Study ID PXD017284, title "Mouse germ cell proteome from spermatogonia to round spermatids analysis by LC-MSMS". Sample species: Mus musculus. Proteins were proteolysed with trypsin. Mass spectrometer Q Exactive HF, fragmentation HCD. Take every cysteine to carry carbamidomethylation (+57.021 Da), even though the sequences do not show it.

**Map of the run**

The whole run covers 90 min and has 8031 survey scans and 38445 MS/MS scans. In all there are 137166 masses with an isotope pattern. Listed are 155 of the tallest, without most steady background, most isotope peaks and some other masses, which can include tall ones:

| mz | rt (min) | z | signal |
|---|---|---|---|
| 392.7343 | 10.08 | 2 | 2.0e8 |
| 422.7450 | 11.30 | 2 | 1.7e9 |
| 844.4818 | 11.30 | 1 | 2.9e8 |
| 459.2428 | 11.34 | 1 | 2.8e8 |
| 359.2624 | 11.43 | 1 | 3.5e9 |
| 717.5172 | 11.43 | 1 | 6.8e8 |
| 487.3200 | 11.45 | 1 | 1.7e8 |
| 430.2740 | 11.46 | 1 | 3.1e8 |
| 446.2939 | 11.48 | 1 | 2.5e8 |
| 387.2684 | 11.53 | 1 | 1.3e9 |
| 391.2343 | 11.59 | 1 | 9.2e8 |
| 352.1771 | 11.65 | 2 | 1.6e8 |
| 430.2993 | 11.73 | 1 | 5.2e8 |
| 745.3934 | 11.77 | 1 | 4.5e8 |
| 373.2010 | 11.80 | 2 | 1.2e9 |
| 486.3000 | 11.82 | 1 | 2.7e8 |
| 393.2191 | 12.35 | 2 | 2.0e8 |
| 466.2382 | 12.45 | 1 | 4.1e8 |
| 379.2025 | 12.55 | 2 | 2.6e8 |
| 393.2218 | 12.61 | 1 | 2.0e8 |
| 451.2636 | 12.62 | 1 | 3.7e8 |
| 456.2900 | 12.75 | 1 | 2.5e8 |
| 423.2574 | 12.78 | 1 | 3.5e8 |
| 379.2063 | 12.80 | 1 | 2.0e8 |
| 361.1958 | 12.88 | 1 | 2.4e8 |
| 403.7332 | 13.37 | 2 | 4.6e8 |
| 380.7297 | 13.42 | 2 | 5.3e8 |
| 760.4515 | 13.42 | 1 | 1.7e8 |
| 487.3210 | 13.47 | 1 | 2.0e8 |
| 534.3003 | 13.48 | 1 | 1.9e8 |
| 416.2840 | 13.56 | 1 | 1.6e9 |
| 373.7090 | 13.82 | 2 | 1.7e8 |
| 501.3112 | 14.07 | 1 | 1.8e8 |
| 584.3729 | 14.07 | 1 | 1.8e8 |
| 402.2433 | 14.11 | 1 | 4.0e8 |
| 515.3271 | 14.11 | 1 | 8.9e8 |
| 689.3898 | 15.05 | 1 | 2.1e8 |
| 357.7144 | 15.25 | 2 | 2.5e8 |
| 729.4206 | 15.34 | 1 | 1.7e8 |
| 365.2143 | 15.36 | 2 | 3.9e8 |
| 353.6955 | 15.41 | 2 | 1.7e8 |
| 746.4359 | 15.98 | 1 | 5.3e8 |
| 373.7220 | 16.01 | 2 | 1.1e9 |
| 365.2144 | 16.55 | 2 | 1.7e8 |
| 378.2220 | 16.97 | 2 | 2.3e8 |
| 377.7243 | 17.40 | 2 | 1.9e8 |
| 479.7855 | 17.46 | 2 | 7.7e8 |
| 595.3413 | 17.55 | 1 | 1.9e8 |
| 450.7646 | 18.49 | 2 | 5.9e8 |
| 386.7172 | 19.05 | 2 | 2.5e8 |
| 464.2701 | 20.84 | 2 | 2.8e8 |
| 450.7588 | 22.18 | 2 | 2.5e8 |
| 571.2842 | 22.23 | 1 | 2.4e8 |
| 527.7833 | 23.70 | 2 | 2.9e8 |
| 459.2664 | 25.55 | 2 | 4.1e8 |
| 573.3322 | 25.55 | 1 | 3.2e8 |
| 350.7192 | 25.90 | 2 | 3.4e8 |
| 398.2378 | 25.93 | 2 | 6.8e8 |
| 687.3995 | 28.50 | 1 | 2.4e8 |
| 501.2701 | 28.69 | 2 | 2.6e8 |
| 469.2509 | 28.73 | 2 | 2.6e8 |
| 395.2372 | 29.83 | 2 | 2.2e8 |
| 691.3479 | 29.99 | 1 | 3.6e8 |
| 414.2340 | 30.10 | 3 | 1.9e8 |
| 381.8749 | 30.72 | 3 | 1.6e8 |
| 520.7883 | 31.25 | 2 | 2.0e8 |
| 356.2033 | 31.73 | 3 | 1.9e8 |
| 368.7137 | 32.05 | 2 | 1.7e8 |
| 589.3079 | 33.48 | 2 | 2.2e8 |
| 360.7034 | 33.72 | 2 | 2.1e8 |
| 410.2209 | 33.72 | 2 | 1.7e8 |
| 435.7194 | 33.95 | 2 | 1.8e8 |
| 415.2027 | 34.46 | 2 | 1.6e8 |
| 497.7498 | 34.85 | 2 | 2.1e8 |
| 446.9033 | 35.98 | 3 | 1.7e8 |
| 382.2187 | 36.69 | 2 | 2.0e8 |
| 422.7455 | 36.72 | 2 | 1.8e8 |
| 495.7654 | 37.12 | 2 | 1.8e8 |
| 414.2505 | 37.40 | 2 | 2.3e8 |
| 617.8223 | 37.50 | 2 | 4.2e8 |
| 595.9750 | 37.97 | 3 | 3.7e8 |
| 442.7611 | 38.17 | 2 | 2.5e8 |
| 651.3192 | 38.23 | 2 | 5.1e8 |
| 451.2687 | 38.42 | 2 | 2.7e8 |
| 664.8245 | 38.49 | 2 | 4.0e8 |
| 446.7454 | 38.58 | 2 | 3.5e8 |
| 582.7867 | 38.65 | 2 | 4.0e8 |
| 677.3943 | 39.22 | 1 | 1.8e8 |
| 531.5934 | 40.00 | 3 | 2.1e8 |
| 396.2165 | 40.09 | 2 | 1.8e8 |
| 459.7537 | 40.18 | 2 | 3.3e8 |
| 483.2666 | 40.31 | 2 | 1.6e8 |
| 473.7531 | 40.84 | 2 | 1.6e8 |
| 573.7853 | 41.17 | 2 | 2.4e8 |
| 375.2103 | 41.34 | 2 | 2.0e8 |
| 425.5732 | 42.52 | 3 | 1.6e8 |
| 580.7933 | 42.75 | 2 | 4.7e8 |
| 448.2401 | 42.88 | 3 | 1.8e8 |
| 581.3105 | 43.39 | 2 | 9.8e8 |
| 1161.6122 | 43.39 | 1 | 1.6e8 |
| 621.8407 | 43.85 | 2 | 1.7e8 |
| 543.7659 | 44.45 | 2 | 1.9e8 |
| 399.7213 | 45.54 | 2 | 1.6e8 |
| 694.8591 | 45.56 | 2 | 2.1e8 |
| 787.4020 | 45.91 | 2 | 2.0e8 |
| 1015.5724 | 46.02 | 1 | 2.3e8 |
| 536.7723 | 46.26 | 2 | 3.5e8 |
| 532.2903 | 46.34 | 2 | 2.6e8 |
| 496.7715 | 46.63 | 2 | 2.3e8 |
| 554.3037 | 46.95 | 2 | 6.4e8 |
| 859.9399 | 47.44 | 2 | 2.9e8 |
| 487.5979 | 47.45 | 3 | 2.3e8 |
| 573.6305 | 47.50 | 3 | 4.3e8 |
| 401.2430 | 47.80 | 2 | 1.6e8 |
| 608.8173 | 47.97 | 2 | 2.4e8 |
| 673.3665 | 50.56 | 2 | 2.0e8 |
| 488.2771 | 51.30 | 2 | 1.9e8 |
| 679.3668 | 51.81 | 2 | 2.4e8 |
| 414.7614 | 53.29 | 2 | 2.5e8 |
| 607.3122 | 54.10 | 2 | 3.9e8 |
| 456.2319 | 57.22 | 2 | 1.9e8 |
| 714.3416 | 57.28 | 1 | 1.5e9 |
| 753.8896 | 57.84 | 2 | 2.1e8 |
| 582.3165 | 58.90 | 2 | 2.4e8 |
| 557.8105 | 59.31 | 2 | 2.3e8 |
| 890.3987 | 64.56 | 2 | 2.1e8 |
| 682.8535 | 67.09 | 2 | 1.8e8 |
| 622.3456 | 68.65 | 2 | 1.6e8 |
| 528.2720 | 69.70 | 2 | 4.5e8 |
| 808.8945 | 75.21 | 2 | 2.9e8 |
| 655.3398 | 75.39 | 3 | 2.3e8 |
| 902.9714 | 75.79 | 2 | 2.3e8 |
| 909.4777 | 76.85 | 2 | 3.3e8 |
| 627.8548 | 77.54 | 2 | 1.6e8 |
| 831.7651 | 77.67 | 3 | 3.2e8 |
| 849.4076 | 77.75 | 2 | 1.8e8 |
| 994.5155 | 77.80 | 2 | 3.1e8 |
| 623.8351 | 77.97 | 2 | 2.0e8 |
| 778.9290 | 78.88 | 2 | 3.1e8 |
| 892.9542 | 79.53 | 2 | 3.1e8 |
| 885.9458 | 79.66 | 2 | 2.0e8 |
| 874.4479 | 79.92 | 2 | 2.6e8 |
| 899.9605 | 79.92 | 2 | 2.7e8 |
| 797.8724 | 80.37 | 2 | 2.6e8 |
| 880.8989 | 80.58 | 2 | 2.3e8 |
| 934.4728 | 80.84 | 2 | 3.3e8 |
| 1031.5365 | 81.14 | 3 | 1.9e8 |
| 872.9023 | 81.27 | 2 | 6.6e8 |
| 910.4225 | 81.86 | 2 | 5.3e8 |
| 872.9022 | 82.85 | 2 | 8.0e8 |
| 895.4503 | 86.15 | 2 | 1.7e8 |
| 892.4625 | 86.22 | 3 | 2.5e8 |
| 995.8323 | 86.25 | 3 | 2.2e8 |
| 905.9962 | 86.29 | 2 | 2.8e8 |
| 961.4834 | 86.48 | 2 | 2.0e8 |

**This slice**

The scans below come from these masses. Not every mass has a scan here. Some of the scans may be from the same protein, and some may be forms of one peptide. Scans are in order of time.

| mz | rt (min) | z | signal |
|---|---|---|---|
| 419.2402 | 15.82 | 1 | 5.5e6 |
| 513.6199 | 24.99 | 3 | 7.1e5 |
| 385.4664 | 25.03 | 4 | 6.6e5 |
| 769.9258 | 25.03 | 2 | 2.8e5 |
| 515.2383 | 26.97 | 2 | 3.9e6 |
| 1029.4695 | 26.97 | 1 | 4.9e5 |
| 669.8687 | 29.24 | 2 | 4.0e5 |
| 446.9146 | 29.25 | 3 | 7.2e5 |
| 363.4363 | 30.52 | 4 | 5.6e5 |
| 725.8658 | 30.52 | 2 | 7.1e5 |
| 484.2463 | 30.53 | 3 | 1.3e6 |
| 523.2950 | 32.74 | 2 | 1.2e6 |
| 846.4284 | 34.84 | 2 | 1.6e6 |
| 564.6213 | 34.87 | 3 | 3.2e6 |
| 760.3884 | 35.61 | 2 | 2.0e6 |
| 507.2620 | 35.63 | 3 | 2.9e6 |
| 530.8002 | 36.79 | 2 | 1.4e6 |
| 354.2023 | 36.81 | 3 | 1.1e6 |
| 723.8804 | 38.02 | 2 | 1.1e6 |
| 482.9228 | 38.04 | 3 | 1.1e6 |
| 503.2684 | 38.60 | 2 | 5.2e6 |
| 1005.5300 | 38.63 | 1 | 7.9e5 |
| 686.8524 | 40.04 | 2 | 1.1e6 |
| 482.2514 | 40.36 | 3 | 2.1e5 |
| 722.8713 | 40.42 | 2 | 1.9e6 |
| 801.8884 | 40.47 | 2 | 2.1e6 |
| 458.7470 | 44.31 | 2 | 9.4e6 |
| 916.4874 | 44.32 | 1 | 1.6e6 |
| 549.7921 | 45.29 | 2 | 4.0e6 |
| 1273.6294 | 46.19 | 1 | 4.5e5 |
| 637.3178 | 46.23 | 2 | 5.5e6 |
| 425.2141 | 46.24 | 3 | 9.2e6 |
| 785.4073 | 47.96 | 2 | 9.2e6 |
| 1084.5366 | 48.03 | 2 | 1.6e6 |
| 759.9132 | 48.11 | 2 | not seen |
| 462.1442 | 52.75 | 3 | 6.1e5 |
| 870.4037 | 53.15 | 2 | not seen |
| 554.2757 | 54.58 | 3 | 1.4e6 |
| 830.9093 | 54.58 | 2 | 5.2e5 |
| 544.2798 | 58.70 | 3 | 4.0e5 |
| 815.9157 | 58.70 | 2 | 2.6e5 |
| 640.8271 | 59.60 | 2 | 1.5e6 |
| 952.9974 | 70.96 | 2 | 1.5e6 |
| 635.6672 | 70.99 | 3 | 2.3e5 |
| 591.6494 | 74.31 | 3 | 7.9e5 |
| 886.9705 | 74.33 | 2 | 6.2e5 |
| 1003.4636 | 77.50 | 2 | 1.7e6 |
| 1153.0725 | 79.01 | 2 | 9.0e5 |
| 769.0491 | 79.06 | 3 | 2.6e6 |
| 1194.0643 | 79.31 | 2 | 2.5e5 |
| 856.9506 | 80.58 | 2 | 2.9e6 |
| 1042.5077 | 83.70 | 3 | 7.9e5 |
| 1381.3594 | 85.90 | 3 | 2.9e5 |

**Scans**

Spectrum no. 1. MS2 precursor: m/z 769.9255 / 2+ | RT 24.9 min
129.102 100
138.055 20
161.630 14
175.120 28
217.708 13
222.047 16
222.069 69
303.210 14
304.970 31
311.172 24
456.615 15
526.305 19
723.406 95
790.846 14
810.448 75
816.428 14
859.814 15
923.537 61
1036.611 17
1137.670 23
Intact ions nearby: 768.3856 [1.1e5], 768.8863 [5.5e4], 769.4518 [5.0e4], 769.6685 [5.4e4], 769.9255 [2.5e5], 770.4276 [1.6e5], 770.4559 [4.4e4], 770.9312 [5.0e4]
Fragment matches: 175.120 (y1+); 303.210 (y2+); 723.406 (y6+); 810.448 (y7+); 923.537 (y8+); 1036.611 (y9+); 1137.670 (y10+)
Assignment: GKSETILSPPPEKR
Chance of being right: 95%

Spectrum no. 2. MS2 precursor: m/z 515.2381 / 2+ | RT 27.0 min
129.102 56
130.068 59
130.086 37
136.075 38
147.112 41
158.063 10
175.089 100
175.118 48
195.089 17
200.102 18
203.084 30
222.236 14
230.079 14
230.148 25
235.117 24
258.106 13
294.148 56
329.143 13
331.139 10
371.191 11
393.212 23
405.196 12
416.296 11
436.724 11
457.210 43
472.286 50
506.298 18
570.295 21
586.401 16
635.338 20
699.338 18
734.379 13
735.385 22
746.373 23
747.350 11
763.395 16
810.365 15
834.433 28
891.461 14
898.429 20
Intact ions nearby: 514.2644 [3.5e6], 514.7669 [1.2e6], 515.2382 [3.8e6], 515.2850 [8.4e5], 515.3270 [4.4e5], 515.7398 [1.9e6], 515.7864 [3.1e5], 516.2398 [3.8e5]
Fragment matches: 147.112 (y1+); 294.148 (y2+); 457.210 (y3+); 570.295 (y4+); 699.338 (y5+); 898.429 (y7+); 203.084 (b2+); 331.139 (b3+); 129.102 (y1-H2O+); 130.086 (y1-NH3+); 230.148 (y2-CH4SO+); 393.212 (y3-CH4SO+); 506.298 (y4-CH4SO+); 635.338 (y5-CH4SO+); 763.395 (y6-CH4SO+); 810.365 (y6-NH3+); 405.196 (y6-H2O++); 834.433 (y7-CH4SO+); 175.089 (a2+); 200.102 (int(AQ)); 258.106 (int(QE)); 329.143 (int(AQE)); 371.191 (int(QEL)); 136.075 (immonium Y)
Assignment: MAQELYM[Oxidation]K
Chance of being right: 99%

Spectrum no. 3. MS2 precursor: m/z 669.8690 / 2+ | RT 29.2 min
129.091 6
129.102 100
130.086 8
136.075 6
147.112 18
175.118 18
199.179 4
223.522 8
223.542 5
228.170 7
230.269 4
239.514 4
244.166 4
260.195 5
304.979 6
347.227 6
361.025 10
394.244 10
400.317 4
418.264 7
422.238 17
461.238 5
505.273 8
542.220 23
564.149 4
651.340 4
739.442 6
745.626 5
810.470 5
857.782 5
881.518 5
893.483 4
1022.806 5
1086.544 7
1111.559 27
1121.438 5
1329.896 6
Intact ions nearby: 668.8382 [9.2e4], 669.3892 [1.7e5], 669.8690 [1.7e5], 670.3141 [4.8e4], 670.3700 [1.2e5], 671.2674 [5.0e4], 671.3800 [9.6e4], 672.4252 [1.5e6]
Fragment matches: 147.112 (y1+); 260.195 (y2+); 347.227 (y3+); 418.264 (y4+); 739.442 (y7+); 810.470 (y8+); 881.518 (y9+); 1111.559 (y11+); 228.170 (b2+); 461.238 (b9++); 129.102 (y1-H2O+); 130.086 (y1-NH3+)
Assignment: VKDDAAAHIASLK
Chance of being right: 99%

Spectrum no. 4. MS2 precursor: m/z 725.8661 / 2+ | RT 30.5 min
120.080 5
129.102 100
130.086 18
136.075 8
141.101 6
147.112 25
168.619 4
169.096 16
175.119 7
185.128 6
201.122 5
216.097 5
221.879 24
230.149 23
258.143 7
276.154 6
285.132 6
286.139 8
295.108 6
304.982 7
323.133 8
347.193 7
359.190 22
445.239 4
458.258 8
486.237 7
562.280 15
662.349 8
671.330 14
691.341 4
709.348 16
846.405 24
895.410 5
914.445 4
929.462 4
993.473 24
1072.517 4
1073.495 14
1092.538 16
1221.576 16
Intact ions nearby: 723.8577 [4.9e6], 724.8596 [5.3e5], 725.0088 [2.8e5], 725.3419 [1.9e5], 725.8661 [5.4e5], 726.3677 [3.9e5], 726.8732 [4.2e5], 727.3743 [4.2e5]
Fragment matches: 147.112 (y1+); 276.154 (y2+); 347.193 (y3+); 562.280 (y5+); 709.348 (y6+); 846.405 (y7+); 993.473 (y8+); 1092.538 (y9+); 1221.576 (y10+); 230.149 (b2+); 359.190 (b3+); 458.258 (b4+); 129.102 (y1-H2O+); 130.086 (y1-NH3+); 258.143 (y2-H2O+); 691.341 (y6-H2O+); 216.097 (int(SQ)); 285.132 (int(FH)); 120.080 (immonium F)
Assignment: TKEVFHFSQAEK
Chance of being right: 99%

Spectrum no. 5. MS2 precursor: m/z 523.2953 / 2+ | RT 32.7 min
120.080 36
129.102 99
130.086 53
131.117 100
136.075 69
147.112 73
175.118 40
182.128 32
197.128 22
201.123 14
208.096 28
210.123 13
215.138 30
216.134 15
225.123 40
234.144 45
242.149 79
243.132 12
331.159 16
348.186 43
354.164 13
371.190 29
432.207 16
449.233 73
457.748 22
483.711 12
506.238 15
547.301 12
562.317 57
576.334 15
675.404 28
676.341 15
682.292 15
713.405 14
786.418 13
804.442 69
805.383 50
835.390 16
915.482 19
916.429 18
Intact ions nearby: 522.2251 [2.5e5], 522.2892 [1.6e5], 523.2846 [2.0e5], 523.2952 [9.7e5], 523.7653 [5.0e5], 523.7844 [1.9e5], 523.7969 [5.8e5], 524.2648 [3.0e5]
Fragment matches: 147.112 (y1+); 234.144 (y2+); 348.186 (y3+); 449.233 (y4+); 225.123 (y4++); 562.317 (y5+); 675.404 (y6+); 804.442 (y7+); 242.149 (b2+); 371.190 (b3+); 129.102 (y1-H2O+); 130.086 (y1-NH3+); 216.134 (y2-H2O+); 331.159 (y3-NH3+); 432.207 (y4-NH3+); 915.482 (y8-NH3+); 457.748 (y8-H2O++); 354.164 (b3-NH3+); 197.128 (int(LT-H2O)); 215.138 (int(LT)); 243.132 (int(EI))
Assignment: LQEILTNSK
Chance of being right: 99%

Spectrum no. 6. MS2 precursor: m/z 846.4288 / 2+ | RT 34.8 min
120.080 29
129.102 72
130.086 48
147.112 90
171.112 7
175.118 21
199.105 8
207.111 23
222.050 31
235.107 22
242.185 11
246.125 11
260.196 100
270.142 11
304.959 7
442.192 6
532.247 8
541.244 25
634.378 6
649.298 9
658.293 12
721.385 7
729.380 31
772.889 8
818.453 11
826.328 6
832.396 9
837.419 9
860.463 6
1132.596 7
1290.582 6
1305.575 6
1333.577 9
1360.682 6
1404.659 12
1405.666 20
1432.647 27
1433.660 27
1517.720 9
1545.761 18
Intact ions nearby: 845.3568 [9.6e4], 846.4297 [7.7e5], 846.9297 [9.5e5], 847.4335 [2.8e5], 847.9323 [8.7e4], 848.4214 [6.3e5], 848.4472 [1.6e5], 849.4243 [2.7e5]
Fragment matches: 147.112 (y1+); 260.196 (y2+); 634.378 (y6+); 860.463 (y8+); 1360.682 (y12+); 729.380 (y13++); 772.889 (y14++); 235.107 (b2+); 832.396 (b7+); 1333.577 (b12+); 1432.647 (b13+); 1545.761 (b14+); 129.102 (y1-H2O+); 130.086 (y1-NH3+); 242.185 (y2-H2O+); 658.293 (b6-H2O+); 207.111 (a2+); 837.419 (precursor-H2O++); 171.112 (int(PT-CO)); 199.105 (int(PT)); 442.192 (int(PTQD)); 120.080 (immonium F); 1433.660 (b13+ 13C)
Assignment: FSPTQDRPESSTVLK
Chance of being right: 99%

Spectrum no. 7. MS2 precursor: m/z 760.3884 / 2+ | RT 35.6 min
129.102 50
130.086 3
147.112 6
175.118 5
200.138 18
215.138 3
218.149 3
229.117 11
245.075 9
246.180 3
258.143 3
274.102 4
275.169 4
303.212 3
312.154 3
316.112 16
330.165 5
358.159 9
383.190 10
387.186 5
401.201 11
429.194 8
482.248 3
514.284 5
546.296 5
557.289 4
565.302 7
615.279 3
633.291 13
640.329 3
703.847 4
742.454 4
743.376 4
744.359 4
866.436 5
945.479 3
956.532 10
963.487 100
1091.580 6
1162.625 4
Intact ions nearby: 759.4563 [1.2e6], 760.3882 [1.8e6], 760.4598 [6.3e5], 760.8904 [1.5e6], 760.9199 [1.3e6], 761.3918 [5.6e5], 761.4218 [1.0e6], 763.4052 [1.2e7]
Fragment matches: 175.118 (y1+); 866.436 (y8+); 963.487 (y9+); 482.248 (y9++); 1091.580 (y10+); 546.296 (y10++); 1162.625 (y11+); 703.847 (y13++); 229.117 (b2+); 358.159 (b3+); 429.194 (b4+); 557.289 (b5+); 945.479 (y9-H2O+); 330.165 (a3+); 401.201 (a4+); 200.138 (int(AK)); 215.138 (int(TI)); 245.075 (int(N[Deamidated]E)); 316.112 (int(N[Deamidated]EA))
Assignment: LN[Deamidated]EAKPSTIATSMR
Chance of being right: 99%

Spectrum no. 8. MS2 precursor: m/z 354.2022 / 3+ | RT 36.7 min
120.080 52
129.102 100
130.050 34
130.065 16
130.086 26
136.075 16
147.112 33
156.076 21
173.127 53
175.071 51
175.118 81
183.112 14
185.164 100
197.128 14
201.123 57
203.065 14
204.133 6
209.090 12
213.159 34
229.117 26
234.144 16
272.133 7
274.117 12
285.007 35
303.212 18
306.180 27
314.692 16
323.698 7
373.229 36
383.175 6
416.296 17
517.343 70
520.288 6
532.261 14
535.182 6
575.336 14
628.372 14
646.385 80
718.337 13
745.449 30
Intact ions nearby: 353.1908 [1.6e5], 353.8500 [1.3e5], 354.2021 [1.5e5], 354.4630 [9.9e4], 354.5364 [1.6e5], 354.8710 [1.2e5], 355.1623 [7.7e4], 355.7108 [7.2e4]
Fragment matches: 175.118 (y1+); 303.212 (y2+); 416.296 (y3+); 517.343 (y4+); 646.385 (y5+); 323.698 (y5++); 745.449 (y6+); 373.229 (y6++); 203.065 (b2+); 628.372 (y5-H2O+); 314.692 (y5-H2O++); 175.071 (a2+)
Assignment: DSIVETLKR
Chance of being right: 99%

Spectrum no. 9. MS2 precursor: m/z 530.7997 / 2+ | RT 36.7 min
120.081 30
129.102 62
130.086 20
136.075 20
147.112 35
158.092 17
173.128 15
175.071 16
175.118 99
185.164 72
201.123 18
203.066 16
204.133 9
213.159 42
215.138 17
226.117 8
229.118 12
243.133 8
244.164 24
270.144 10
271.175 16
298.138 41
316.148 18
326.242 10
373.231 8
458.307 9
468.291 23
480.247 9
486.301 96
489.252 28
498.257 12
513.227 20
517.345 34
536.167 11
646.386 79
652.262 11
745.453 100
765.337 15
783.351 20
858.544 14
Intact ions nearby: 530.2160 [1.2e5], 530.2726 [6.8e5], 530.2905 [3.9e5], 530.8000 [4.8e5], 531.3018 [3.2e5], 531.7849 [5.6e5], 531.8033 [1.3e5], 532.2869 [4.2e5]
Same neutral mass as scan 8, at another charge and at about the same time. Recurring here: scan 8's b2+, y1+, y4+, y5+, y6+ and y6++.
Fragment matches: 175.118 (y1+); 517.345 (y4+); 646.386 (y5+); 745.453 (y6+); 373.231 (y6++); 858.544 (y7+); 203.066 (b2+); 316.148 (b3+); 158.092 (y1-NH3+); 298.138 (b3-H2O+); 175.071 (a2+)
Assignment: DSIVETLKR
Chance of being right: 99%

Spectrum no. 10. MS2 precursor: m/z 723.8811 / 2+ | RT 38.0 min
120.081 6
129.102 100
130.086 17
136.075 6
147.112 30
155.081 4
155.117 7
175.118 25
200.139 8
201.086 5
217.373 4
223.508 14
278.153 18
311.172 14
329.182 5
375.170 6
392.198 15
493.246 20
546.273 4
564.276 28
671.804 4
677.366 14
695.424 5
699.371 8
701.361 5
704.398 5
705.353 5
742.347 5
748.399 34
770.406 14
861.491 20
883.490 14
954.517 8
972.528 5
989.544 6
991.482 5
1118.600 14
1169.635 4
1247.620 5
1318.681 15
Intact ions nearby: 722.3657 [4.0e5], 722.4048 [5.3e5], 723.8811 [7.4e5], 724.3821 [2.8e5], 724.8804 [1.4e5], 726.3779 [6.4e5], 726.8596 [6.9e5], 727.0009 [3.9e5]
Fragment matches: 147.112 (y1+); 278.153 (y2+); 392.198 (y3+); 493.246 (y4+); 564.276 (y5+); 677.366 (y6+); 748.399 (y7+); 861.491 (y8+); 989.544 (y9+); 1118.600 (y10+); 1247.620 (y11+); 1318.681 (y12+); 200.139 (b2+); 329.182 (b3+); 699.371 (b6+); 770.406 (b7+); 883.490 (b8+); 954.517 (b9+); 1169.635 (b11+); 129.102 (y1-H2O+); 130.086 (y1-NH3+); 375.170 (y3-NH3+); 546.273 (y5-H2O+); 972.528 (y9-NH3+); 311.172 (b3-H2O+); 201.086 (int(AE))
Assignment: KAEEQLALATNMK
Chance of being right: 99%

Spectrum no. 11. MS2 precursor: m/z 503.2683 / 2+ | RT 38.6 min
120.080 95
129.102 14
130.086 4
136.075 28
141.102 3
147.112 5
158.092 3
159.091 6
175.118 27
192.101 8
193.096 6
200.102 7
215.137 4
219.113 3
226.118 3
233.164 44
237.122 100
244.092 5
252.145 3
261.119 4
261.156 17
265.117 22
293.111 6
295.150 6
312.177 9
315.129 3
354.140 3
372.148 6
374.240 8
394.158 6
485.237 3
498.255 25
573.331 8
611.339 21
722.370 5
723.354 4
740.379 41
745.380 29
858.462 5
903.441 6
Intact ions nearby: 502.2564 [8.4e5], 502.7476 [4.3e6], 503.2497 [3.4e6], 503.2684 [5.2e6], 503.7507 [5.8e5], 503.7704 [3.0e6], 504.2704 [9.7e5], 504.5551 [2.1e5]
Fragment matches: 147.112 (y1+); 374.240 (y3+); 573.331 (y5+); 858.462 (y8+); 261.156 (b2+); 745.380 (b7+); 129.102 (y1-H2O+); 130.086 (y1-NH3+); 233.164 (a2+); 244.092 (int(GDA)); 315.129 (int(DAQ)); 372.148 (int(GDAQ)); 120.080 (immonium F)
Assignment: FLGDAQLNK
Chance of being right: 99%
Probable second peptide in the scan: TYEIWHR (2+, m/z 502.75): 175.118 (y1+); 265.117 (b2+); 312.177 (y2+); 394.158 (b3+); 498.255 (y3+); 611.339 (y4+); 740.379 (y5+); 903.441 (y6+)

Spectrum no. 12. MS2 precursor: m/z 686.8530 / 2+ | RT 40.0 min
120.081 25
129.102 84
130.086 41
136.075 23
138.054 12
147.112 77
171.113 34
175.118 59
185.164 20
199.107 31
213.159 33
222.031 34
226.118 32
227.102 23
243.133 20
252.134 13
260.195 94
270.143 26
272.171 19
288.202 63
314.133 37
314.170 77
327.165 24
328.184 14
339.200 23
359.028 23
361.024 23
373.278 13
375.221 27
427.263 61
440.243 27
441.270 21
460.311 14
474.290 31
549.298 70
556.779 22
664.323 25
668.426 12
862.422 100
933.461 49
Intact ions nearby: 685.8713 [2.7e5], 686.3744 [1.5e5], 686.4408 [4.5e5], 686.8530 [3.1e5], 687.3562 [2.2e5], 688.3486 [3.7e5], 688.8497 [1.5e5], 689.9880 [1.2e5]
Fragment matches: 175.118 (y1+); 549.298 (y5+); 664.323 (y6+); 862.422 (y8+); 933.461 (y9+); 199.107 (b2+); 270.143 (b3+); 327.165 (b4+); 252.134 (b3-H2O+); 171.113 (a2+); 226.118 (int(PAG)); 314.133 (int(PTN[Deamidated])); 339.200 (int(PAGL))
Assignment: TPAGLAPTN[Deamidated]LSSSR
Chance of being right: 99%

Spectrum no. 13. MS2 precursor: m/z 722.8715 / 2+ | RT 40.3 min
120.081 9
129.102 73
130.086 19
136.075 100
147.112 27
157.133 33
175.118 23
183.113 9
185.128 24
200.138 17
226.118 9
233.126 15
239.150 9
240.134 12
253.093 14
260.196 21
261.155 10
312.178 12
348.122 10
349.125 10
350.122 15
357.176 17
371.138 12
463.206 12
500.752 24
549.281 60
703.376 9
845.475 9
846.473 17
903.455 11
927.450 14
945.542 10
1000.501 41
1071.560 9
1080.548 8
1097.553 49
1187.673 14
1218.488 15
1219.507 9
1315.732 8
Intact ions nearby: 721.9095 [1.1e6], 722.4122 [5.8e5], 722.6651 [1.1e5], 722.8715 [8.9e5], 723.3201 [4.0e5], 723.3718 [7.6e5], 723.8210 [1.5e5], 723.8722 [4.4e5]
Fragment matches: 147.112 (y1+); 261.155 (y2+); 703.376 (y6+); 903.455 (y8+); 1000.501 (y9+); 500.752 (y9++); 1097.553 (y10+); 549.281 (y10++); 185.128 (b2+); 129.102 (y1-H2O+); 130.086 (y1-NH3+); 157.133 (a2+); 136.075 (immonium Y)
Assignment: ALYPPAESQLNNK
Chance of being right: 99%

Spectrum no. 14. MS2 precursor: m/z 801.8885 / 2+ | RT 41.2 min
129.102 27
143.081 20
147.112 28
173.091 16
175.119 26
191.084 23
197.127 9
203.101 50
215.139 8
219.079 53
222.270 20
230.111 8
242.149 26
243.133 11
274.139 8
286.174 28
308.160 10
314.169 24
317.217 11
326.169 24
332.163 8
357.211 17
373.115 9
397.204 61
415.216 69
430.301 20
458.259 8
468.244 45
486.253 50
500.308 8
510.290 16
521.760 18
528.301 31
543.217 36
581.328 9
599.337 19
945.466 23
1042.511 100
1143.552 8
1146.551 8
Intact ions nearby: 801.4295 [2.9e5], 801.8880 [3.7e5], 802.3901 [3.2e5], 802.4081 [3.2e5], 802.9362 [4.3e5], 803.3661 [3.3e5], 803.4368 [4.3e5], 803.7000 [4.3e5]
Fragment matches: 147.112 (y1+); 945.466 (y9+); 1042.511 (y10+); 521.760 (y10++); 1143.552 (y11+); 219.079 (b2+); 332.163 (b3+); 129.102 (y1-H2O+); 274.139 (y3-NH3+); 191.084 (a2+)
Assignment: SMLQTPPDQNLSGSK
Chance of being right: 90%

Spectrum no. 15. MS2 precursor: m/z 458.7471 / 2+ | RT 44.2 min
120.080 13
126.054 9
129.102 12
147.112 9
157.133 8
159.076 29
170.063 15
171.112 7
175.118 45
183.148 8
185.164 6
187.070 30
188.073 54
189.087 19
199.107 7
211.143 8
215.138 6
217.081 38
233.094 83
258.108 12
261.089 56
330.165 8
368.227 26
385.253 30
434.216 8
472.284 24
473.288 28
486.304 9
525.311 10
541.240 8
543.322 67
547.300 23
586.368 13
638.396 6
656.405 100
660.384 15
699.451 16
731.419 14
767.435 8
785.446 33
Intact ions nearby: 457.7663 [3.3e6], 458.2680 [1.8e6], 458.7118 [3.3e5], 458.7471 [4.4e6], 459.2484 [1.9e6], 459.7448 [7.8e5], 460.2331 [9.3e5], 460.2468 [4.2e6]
Fragment matches: 175.118 (y1+); 385.253 (y3+); 486.304 (y4+); 543.322 (y5+); 656.405 (y6+); 785.446 (y7+); 261.089 (b2+); 368.227 (y3-NH3+); 525.311 (y5-H2O+); 638.396 (y6-H2O+); 767.435 (y7-H2O+); 233.094 (a2+); 159.076 (int(GT)); 171.112 (int(LG)); 183.148 (int(PL-CO)); 199.107 (int(TP)); 211.143 (int(PL))
Assignment: MELGTPLR
Chance of being right: 99%

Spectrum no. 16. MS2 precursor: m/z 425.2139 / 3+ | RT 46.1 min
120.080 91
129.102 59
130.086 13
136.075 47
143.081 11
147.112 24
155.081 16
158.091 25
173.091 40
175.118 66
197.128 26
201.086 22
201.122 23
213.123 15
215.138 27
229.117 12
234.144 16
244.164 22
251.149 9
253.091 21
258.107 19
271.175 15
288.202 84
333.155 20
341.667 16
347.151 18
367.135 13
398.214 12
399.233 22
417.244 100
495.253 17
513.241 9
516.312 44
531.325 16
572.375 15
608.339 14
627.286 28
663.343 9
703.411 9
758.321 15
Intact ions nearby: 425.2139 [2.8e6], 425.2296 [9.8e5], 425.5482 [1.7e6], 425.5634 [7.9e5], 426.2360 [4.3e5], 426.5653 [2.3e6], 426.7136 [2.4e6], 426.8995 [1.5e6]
Fragment matches: 175.118 (y1+); 288.202 (y2+); 417.244 (y3+); 516.312 (y4+); 398.214 (b3+); 513.241 (b4+); 627.286 (b5+); 758.321 (b6+); 158.091 (y1-NH3+); 271.175 (y2-NH3+); 399.233 (y3-H2O+); 201.122 (int(VE-CO)); 229.117 (int(VE)); 251.149 (int(LH)); 253.091 (int(HD)); 367.135 (int(HDN)); 120.080 (immonium F)
Assignment: FLHDNMVEIR
Chance of being right: 99%

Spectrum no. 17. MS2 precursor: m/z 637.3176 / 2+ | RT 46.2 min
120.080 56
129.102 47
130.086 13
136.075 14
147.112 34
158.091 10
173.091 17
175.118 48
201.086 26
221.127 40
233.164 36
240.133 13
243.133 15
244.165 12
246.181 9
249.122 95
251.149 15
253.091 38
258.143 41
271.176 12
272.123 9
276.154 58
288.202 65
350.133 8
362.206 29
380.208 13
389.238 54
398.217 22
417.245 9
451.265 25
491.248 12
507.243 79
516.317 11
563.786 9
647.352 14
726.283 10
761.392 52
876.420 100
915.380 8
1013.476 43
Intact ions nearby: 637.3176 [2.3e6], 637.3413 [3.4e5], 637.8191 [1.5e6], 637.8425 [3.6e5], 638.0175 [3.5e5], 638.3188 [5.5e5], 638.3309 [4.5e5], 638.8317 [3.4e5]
The same neutral mass as scan 16, at another charge and at about the same time. The peaks in common include that scan's b3+, y1+, y2+, y3+ and y4+.
Fragment matches: 175.118 (y1+); 288.202 (y2+); 417.245 (y3+); 516.317 (y4+); 647.352 (y5+); 761.392 (y6+); 876.420 (y7+); 1013.476 (y8+); 507.243 (y8++); 563.786 (y9++); 398.217 (b3+); 158.091 (y1-NH3+); 271.176 (y2-NH3+); 380.208 (b3-H2O+); 233.164 (a2+); 243.133 (int(EI)); 251.149 (int(LH)); 253.091 (int(HD)); 120.080 (immonium F)
Assignment: FLHDNMVEIR
Chance of being right: 99%

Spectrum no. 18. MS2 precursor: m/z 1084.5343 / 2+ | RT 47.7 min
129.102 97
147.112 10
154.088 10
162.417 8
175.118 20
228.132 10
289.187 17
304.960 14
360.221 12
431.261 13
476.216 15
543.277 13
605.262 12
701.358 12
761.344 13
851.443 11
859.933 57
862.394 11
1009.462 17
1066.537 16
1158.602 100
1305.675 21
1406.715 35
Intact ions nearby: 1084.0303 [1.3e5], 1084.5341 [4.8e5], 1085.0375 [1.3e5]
Fragment matches: 147.112 (y1+); 289.187 (y3+); 360.221 (y4+); 431.261 (y5+); 1158.602 (y13+); 1305.675 (y14+); 1406.715 (y15+); 476.216 (b4+); 605.262 (b5+); 761.344 (b7+); 862.394 (b8+); 1009.462 (b9+); 129.102 (y1-H2O+)
Assignment: SMKEEGVTFPSAGSQTVAAAAK selected as M+1
Chance of being right: 90%

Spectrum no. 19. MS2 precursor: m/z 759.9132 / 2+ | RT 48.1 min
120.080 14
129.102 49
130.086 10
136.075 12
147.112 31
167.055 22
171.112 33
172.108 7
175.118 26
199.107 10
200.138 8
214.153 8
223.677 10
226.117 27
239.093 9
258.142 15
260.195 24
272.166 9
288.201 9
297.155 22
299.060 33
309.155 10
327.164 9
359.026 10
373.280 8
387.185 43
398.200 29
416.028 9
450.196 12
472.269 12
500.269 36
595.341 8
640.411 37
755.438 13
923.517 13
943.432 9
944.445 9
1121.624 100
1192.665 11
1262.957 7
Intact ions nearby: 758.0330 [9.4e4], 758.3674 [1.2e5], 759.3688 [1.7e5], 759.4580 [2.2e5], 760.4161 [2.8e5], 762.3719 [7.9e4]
Fragment matches: 175.118 (y1+); 640.411 (y6+); 755.438 (y7+); 923.517 (y9+); 1121.624 (y11+); 1192.665 (y12+); 199.107 (b2+); 327.164 (b3+); 398.200 (b4+); 309.155 (b3-H2O+); 171.112 (a2+); 297.155 (int(PQA)); 595.341 (int(PAN[Deamidated]LVV))
Assignment: TPQAPTPAN[Deamidated]LVVGPR
Chance of being right: 99%

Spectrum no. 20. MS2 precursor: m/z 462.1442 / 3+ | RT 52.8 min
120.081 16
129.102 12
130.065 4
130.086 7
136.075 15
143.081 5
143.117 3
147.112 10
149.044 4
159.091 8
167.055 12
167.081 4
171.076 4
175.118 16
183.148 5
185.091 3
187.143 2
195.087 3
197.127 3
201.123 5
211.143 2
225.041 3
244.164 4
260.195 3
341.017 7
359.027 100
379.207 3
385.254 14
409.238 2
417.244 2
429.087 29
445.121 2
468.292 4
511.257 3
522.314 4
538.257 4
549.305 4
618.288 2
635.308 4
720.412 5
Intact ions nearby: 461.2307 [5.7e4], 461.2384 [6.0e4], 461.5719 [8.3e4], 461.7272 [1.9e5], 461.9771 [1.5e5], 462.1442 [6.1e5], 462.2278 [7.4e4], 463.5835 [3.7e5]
Fragment matches: none
Assignment: no reliable match

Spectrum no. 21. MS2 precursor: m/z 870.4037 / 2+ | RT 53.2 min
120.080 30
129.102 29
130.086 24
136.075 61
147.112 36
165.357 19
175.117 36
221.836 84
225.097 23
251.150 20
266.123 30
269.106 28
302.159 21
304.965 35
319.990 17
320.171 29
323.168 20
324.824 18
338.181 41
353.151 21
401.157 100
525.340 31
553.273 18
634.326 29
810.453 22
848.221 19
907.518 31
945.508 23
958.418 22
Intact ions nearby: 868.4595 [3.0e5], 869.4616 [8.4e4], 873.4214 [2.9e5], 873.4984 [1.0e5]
Fragment matches: none
Assignment: no peptide assigned

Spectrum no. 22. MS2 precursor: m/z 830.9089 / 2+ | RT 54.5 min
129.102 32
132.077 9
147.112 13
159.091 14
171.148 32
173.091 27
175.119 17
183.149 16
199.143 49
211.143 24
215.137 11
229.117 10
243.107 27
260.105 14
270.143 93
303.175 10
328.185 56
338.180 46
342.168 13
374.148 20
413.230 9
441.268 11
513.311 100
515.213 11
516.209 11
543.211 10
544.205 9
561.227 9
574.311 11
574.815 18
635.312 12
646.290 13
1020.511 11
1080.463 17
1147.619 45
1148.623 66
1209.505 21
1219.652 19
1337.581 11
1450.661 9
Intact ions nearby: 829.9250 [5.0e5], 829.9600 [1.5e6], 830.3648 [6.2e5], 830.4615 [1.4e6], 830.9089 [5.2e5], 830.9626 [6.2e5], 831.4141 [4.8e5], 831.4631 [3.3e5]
Fragment matches: 175.119 (y1+); 338.180 (y2+); 1080.463 (y8+); 1209.505 (y9+); 1337.581 (y10+); 1450.661 (y11+); 211.143 (b2+); 183.149 (a2+)
Assignment: LPLKESFTYEDYR
Chance of being right: 99%
Probable second peptide in the scan: VVEIAPATHLDPQLR (2+, m/z 829.96): 199.143 (b2+); 328.185 (b3+); 441.268 (b4+); 513.311 (y4+); 1147.619 (y10+)

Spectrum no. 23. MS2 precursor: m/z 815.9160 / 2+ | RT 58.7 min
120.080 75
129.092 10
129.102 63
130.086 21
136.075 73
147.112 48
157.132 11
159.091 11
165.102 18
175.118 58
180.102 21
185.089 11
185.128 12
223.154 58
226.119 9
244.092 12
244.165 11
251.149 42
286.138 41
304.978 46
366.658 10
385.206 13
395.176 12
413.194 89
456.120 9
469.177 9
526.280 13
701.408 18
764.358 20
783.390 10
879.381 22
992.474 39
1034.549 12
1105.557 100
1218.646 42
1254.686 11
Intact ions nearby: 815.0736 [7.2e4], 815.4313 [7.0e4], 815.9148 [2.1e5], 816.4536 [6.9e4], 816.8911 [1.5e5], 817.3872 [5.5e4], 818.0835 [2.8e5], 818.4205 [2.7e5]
Fragment matches: 175.118 (y1+); 764.358 (y6+); 879.381 (y7+); 992.474 (y8+); 1105.557 (y9+); 1218.646 (y10+); 413.194 (b3+); 526.280 (b4+); 395.176 (b3-H2O+); 223.154 (int(HI-CO)); 251.149 (int(HI)); 120.080 (immonium F)
Assignment: FQHIIIDEAQNFR
Chance of being right: 99%

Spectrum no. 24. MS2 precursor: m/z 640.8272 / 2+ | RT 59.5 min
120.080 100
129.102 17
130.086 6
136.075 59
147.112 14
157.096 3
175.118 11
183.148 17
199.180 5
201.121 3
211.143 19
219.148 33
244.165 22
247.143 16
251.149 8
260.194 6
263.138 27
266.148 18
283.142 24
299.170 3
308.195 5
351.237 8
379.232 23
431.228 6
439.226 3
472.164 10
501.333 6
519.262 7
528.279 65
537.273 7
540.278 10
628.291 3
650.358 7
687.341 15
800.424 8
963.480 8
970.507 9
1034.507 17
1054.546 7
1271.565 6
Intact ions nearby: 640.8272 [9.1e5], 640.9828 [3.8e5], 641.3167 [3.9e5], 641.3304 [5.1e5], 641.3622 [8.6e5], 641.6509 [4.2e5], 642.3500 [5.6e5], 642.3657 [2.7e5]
Fragment matches: 147.112 (y1+); 260.194 (y2+); 501.333 (y5+); 963.480 (y9+); 1034.507 (y10+); 247.143 (b2+); 129.102 (y1-H2O+); 130.086 (y1-NH3+); 219.148 (a2+); 120.080 (immonium F)
Assignment: VFASEMN[Deamidated]AGIIK
Chance of being right: 75%
Runners-up: something else (confidence 25%)

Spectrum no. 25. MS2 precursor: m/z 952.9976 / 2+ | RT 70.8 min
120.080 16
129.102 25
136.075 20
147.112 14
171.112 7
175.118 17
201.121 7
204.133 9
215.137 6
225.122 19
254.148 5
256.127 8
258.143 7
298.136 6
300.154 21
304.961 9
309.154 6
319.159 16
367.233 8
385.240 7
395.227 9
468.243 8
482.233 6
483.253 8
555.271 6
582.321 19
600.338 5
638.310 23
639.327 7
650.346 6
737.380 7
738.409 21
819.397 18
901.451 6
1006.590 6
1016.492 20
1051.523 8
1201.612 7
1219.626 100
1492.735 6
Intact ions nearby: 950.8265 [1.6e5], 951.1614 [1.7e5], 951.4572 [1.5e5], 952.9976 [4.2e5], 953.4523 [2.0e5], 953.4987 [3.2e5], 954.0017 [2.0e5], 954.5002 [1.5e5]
Fragment matches: 147.112 (y1+); 204.133 (y2+); 319.159 (y3+); 638.310 (y6+); 737.380 (y7+); 1051.523 (y11+); 1219.626 (y13+); 300.154 (b3+); 129.102 (y1-H2O+); 1201.612 (y13-H2O+); 225.122 (b2-H2O+); 395.227 (b4-H2O+); 215.137 (a2+); 171.112 (int(LG)); 201.121 (int(LS)); 256.127 (int(PAS)); 258.143 (int(GLS)); 483.253 (int(PASGGL)); 136.075 (immonium Y)
Assignment: ELGLSSVPASGGLVGVYN[Deamidated]GK
Chance of being right: 99%

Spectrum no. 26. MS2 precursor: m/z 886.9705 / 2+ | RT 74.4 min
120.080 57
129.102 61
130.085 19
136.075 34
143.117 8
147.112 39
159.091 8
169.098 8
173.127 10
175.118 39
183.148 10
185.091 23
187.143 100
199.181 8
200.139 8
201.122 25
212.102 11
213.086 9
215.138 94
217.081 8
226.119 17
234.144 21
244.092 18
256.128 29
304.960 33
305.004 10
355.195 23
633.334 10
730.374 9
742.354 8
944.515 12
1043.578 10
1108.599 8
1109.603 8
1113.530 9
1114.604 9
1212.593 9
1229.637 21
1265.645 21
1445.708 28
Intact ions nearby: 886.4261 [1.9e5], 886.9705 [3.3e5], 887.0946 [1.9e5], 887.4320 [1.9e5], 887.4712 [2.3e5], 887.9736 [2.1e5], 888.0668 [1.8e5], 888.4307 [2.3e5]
Fragment matches: 147.112 (y1+); 234.144 (y2+); 944.515 (y8+); 1043.578 (y9+); 1114.604 (y10+); 1229.637 (y11+); 1445.708 (y13+); 215.138 (b2+); 730.374 (b7+); 1113.530 (b10+); 129.102 (y1-H2O+); 130.085 (y1-NH3+); 187.143 (a2+); 173.127 (int(IS-CO)); 201.122 (int(IS)); 217.081 (int(SE)); 120.080 (immonium F)
Assignment: TLISEN[Deamidated]AVFHVDLVSK
Chance of being right: 98%

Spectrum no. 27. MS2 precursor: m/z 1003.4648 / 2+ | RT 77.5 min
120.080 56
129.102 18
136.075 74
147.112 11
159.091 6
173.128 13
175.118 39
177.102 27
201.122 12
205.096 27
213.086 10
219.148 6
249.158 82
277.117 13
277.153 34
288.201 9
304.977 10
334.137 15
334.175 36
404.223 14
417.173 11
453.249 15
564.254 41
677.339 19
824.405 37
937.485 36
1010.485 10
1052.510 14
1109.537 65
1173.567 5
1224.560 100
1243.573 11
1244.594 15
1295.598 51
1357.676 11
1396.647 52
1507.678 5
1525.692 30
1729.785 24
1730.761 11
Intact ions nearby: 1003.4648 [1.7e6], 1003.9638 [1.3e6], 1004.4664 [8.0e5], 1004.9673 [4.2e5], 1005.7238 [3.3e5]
Fragment matches: 175.118 (y1+); 404.223 (y3+); 564.254 (y4+); 677.339 (y5+); 824.405 (y6+); 937.485 (y7+); 1052.510 (y8+); 1109.537 (y9+); 1224.560 (y10+); 1295.598 (y11+); 1396.647 (y12+); 1525.692 (y13+); 1729.785 (y15+); 277.153 (b2+); 334.175 (b3+); 1507.678 (y13-H2O+); 249.158 (a2+); 177.102 (int(GF-CO)); 205.096 (int(GF)); 277.117 (int(FE)); 334.137 (int(GFE)); 120.080 (immonium F); 136.075 (immonium Y)
Assignment: YIGFETAN[Deamidated]GDIFICTQR
Chance of being right: 99%

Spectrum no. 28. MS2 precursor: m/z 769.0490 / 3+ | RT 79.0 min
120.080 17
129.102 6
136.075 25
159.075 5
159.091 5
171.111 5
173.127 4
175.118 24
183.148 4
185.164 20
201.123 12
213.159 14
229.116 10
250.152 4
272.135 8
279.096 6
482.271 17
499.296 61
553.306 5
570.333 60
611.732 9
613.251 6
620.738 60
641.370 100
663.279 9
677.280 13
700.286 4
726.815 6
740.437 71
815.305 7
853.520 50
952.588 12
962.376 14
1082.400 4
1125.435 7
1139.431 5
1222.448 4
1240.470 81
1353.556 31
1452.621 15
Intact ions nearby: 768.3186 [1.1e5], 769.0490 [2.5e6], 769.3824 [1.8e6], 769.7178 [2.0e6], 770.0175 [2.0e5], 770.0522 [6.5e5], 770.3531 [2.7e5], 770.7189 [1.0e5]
Fragment matches: 175.118 (y1+); 499.296 (y4+); 250.152 (y4++); 570.333 (y5+); 641.370 (y6+); 740.437 (y7+); 853.520 (y8+); 952.588 (y9+); 159.075 (b2+); 613.251 (b6+); 700.286 (b7+); 815.305 (b8+); 962.376 (b9+); 1125.435 (b10+); 1240.470 (b11+); 620.738 (b11++); 1353.556 (b12+); 677.280 (b12++); 1452.621 (b13+); 726.815 (b13++); 272.135 (y2-NH3+); 482.271 (y4-NH3+); 553.306 (y5-NH3+); 1222.448 (b11-H2O+); 611.732 (b11-H2O++); 171.111 (int(VA)); 185.164 (int(IV-CO)); 201.123 (int(DI-CO)); 213.159 (int(IV)); 229.116 (int(DI)); 279.096 (int(YD)); 120.080 (immonium F); 136.075 (immonium Y)
Assignment: TGSETHSDFYDIVLVAAPLNR
Chance of being right: 99%

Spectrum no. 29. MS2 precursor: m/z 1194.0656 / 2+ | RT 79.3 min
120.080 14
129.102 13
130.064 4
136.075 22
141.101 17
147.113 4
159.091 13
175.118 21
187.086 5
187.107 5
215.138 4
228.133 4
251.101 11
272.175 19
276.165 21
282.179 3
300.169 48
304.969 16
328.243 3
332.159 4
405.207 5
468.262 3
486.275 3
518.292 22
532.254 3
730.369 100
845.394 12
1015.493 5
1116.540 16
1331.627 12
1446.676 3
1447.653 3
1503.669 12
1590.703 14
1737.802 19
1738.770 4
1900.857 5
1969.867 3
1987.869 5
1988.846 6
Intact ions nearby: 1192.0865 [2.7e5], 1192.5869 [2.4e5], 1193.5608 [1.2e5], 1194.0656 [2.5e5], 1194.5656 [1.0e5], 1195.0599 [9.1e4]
Fragment matches: 175.118 (y1+); 276.165 (y2+); 405.207 (y3+); 518.292 (y4+); 730.369 (y6+); 845.394 (y7+); 1015.493 (y9+); 1116.540 (y10+); 1331.627 (y12+); 1446.676 (y13+); 1503.669 (y14+); 1590.703 (y15+); 1737.802 (y16+); 1900.857 (y17+); 1987.869 (y18+); 300.169 (b2+); 486.275 (b4+); 1969.867 (y18-H2O+); 468.262 (b4-H2O+); 272.175 (a2+); 187.107 (int(VS)); 251.101 (int(SY)); 120.080 (immonium F); 136.075 (immonium Y); 159.091 (immonium W)
Assignment: LWVSYFSGDSQTGLDPDLETR selected as M+1
Chance of being right: 90%

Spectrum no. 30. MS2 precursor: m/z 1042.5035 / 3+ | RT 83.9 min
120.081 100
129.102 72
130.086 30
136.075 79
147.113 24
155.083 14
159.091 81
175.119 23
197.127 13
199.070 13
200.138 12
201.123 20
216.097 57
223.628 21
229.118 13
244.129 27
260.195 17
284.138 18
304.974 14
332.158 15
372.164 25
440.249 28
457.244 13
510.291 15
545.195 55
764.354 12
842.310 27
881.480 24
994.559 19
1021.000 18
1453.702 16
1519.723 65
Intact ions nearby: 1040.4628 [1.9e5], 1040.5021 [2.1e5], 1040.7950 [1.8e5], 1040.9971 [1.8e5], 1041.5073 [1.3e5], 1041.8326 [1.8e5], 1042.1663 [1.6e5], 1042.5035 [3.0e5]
Fragment matches: 147.113 (y1+); 260.195 (y2+); 510.291 (y4+); 881.480 (y8+); 994.559 (y9+); 244.129 (b2+); 440.249 (b4+); 129.102 (y1-H2O+); 130.086 (y1-NH3+); 197.127 (int(PV)); 216.097 (int(TN)); 284.138 (int(PW)); 120.081 (immonium F); 136.075 (immonium Y); 159.091 (immonium W)
Assignment: KDPVPWWIAEDDFEDDGLLGTNVSYLK selected as M+3
Chance of being right: 90%

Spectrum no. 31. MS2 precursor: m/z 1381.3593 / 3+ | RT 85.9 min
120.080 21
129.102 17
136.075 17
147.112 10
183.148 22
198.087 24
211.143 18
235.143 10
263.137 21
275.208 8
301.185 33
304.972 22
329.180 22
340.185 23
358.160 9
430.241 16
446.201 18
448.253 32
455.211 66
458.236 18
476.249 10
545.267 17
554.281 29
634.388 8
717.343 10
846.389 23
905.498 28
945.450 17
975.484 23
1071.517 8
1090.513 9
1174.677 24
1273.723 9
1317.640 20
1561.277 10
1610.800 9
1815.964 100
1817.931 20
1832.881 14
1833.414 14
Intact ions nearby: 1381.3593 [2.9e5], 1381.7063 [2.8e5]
Fragment matches: 147.112 (y1+); 275.208 (y2+); 975.484 (y8+); 1090.513 (y9+); 1561.277 (y28++); 1610.800 (y29++); 1833.414 (y33++); 329.180 (b4+); 476.249 (b5+); 129.102 (y1-H2O+); 198.087 (b3-H2O+); 458.236 (b5-H2O+); 301.185 (a4+); 448.253 (a5+); 358.160 (int(EVE)); 446.201 (int(FPSN)); 545.267 (int(PSNFV)); 120.080 (immonium F)
Assignment: GTGLFPSNFVTTDLSTEVETATVDKLN[Deamidated]VIDDDVEEIKK selected as M+1
Chance of being right: 35%
Runners-up: GTGLFPSNFVTTDLSTEVETATVDKLNVIDDDVEEIKK selected as M+2 (confidence 20%); something else (confidence 45%)

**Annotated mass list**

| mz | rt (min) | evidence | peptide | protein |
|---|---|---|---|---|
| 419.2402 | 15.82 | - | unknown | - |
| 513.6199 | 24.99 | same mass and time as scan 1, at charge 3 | GKSETILSPPPEKR | Macroh2a2 |
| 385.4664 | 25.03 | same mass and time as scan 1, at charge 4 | GKSETILSPPPEKR | Macroh2a2 |
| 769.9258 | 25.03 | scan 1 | GKSETILSPPPEKR | Macroh2a2 |
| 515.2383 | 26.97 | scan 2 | MAQELYM[Oxidation]K | Eif3b |
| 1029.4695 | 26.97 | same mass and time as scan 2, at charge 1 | MAQELYM[Oxidation]K | Eif3b |
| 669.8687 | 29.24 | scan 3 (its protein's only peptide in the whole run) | VKDDAAAHIASLK | Cep162 (rests on one peptide) |
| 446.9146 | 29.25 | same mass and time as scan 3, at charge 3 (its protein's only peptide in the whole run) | VKDDAAAHIASLK | Cep162 (rests on one peptide) |
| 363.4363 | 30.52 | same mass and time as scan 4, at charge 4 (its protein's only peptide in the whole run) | TKEVFHFSQAEK | Maea (rests on one peptide) |
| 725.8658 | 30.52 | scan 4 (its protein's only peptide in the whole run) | TKEVFHFSQAEK | Maea (rests on one peptide) |
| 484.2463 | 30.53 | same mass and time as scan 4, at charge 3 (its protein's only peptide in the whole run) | TKEVFHFSQAEK | Maea (rests on one peptide) |
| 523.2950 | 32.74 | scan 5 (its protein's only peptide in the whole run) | LQEILTNSK | Gripap1 (rests on one peptide) |
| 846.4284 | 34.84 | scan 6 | FSPTQDRPESSTVLK | Srrm2 |
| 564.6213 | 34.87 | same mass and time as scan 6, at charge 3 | FSPTQDRPESSTVLK | Srrm2 |
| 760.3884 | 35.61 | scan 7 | LN[Deamidated]EAKPSTIATSMR | Eif6 |
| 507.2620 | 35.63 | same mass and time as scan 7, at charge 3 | LN[Deamidated]EAKPSTIATSMR | Eif6 |
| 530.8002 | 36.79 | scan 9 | DSIVETLKR | Dhx29 |
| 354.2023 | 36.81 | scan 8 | DSIVETLKR | Dhx29 |
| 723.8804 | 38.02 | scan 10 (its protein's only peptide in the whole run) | KAEEQLALATNMK | Ncf2 (rests on one peptide) |
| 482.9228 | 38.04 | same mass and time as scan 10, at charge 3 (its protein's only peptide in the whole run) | KAEEQLALATNMK | Ncf2 (rests on one peptide) |
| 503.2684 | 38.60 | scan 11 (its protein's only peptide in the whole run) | FLGDAQLNK | Mios (rests on one peptide) |
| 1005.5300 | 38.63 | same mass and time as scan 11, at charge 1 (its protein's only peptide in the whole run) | FLGDAQLNK | Mios (rests on one peptide) |
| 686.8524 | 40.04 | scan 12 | TPAGLAPTN[Deamidated]LSSSR | Srrm2 |
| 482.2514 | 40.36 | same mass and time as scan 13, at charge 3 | ALYPPAESQLNNK | Stam2 |
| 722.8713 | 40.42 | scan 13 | ALYPPAESQLNNK | Stam2 |
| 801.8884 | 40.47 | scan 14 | SMLQTPPDQNLSGSK | Srrm2 |
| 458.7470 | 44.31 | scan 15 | MELGTPLR | Srrm2 |
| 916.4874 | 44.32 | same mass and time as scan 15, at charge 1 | MELGTPLR | Srrm2 |
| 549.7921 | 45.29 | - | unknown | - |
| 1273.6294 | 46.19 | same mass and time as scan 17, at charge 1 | FLHDNMVEIR | Lig3 |
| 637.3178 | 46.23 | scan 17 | FLHDNMVEIR | Lig3 |
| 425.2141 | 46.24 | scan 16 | FLHDNMVEIR | Lig3 |
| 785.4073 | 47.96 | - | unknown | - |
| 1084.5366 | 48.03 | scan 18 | SMKEEGVTFPSAGSQTVAAAAK selected as M+1 | Stam2 |
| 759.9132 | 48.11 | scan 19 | TPQAPTPAN[Deamidated]LVVGPR | Srrm2 |
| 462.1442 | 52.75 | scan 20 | unknown | - |
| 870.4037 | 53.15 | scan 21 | unknown | - |
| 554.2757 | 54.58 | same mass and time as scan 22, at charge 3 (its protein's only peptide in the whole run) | LPLKESFTYEDYR | Setd3 (rests on one peptide) |
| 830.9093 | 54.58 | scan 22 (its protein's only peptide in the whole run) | LPLKESFTYEDYR | Setd3 (rests on one peptide) |
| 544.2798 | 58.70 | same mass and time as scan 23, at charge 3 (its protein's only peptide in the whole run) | FQHIIIDEAQNFR | Slfn9 (rests on one peptide) |
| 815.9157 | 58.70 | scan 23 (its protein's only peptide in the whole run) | FQHIIIDEAQNFR | Slfn9 (rests on one peptide) |
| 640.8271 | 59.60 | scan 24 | VFASEMN[Deamidated]AGIIK (uncertain) | Lars1, if the peptide is right |
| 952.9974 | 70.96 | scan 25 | ELGLSSVPASGGLVGVYN[Deamidated]GK | Pcyox1 |
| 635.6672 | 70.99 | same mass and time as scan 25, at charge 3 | ELGLSSVPASGGLVGVYN[Deamidated]GK | Pcyox1 |
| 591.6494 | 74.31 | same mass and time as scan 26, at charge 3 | TLISEN[Deamidated]AVFHVDLVSK | Lars1 |
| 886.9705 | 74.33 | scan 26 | TLISEN[Deamidated]AVFHVDLVSK | Lars1 |
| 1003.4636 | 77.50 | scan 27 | YIGFETAN[Deamidated]GDIFICTQR | Lars1 |
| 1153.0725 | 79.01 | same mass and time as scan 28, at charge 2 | TGSETHSDFYDIVLVAAPLNR | Pcyox1 |
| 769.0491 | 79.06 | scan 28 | TGSETHSDFYDIVLVAAPLNR | Pcyox1 |
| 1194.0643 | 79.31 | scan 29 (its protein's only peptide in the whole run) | LWVSYFSGDSQTGLDPDLETR selected as M+1 | Aars2 (rests on one peptide) |
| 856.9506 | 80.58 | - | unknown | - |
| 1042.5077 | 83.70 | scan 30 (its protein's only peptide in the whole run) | KDPVPWWIAEDDFEDDGLLGTNVSYLK selected as M+3 | Cep162 (rests on one peptide) |
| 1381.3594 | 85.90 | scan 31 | GTGLFPSNFVTTDLSTEVETATVDKLN[Deamidated]VIDDDVEEIKK selected as M+1 (only a guess) | Stam2, if the peptide is right |

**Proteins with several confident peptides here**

- Scans 3 and 30: 2 peptides of Centrosomal protein of 162 kDa (Cep162, Q6ZQ06). These scans cover residues 45-71 and 1211-1223 of its 1403 residues.
- Scans 6, 12, 14, 15 and 19: 5 peptides of Serine/arginine repetitive matrix protein 2 (Srrm2, Q8BTI8). These scans cover residues 951-958, 969-983, 1150-1164, 2281-2295 and 2310-2323 of its 2703 residues.
- Scans 13 and 18: 2 peptides of Signal transducing adapter molecule 2 (Stam2, O88811). These scans cover residues 135-156 and 190-202 of its 523 residues. Scan 31 may belong here too.
- Scans 25 and 28: 2 peptides of Prenylcysteine oxidase 1 (Pcyox1, Q9CQF9). These scans cover residues 105-124 and 299-319 of its 505 residues.
- Scans 26 and 27: 2 peptides of Leucine--tRNA ligase, cytoplasmic (Lars1, Q8BMJ2). These scans cover residues 315-331 and 1141-1156 of its 1178 residues. Scan 24 may belong here too.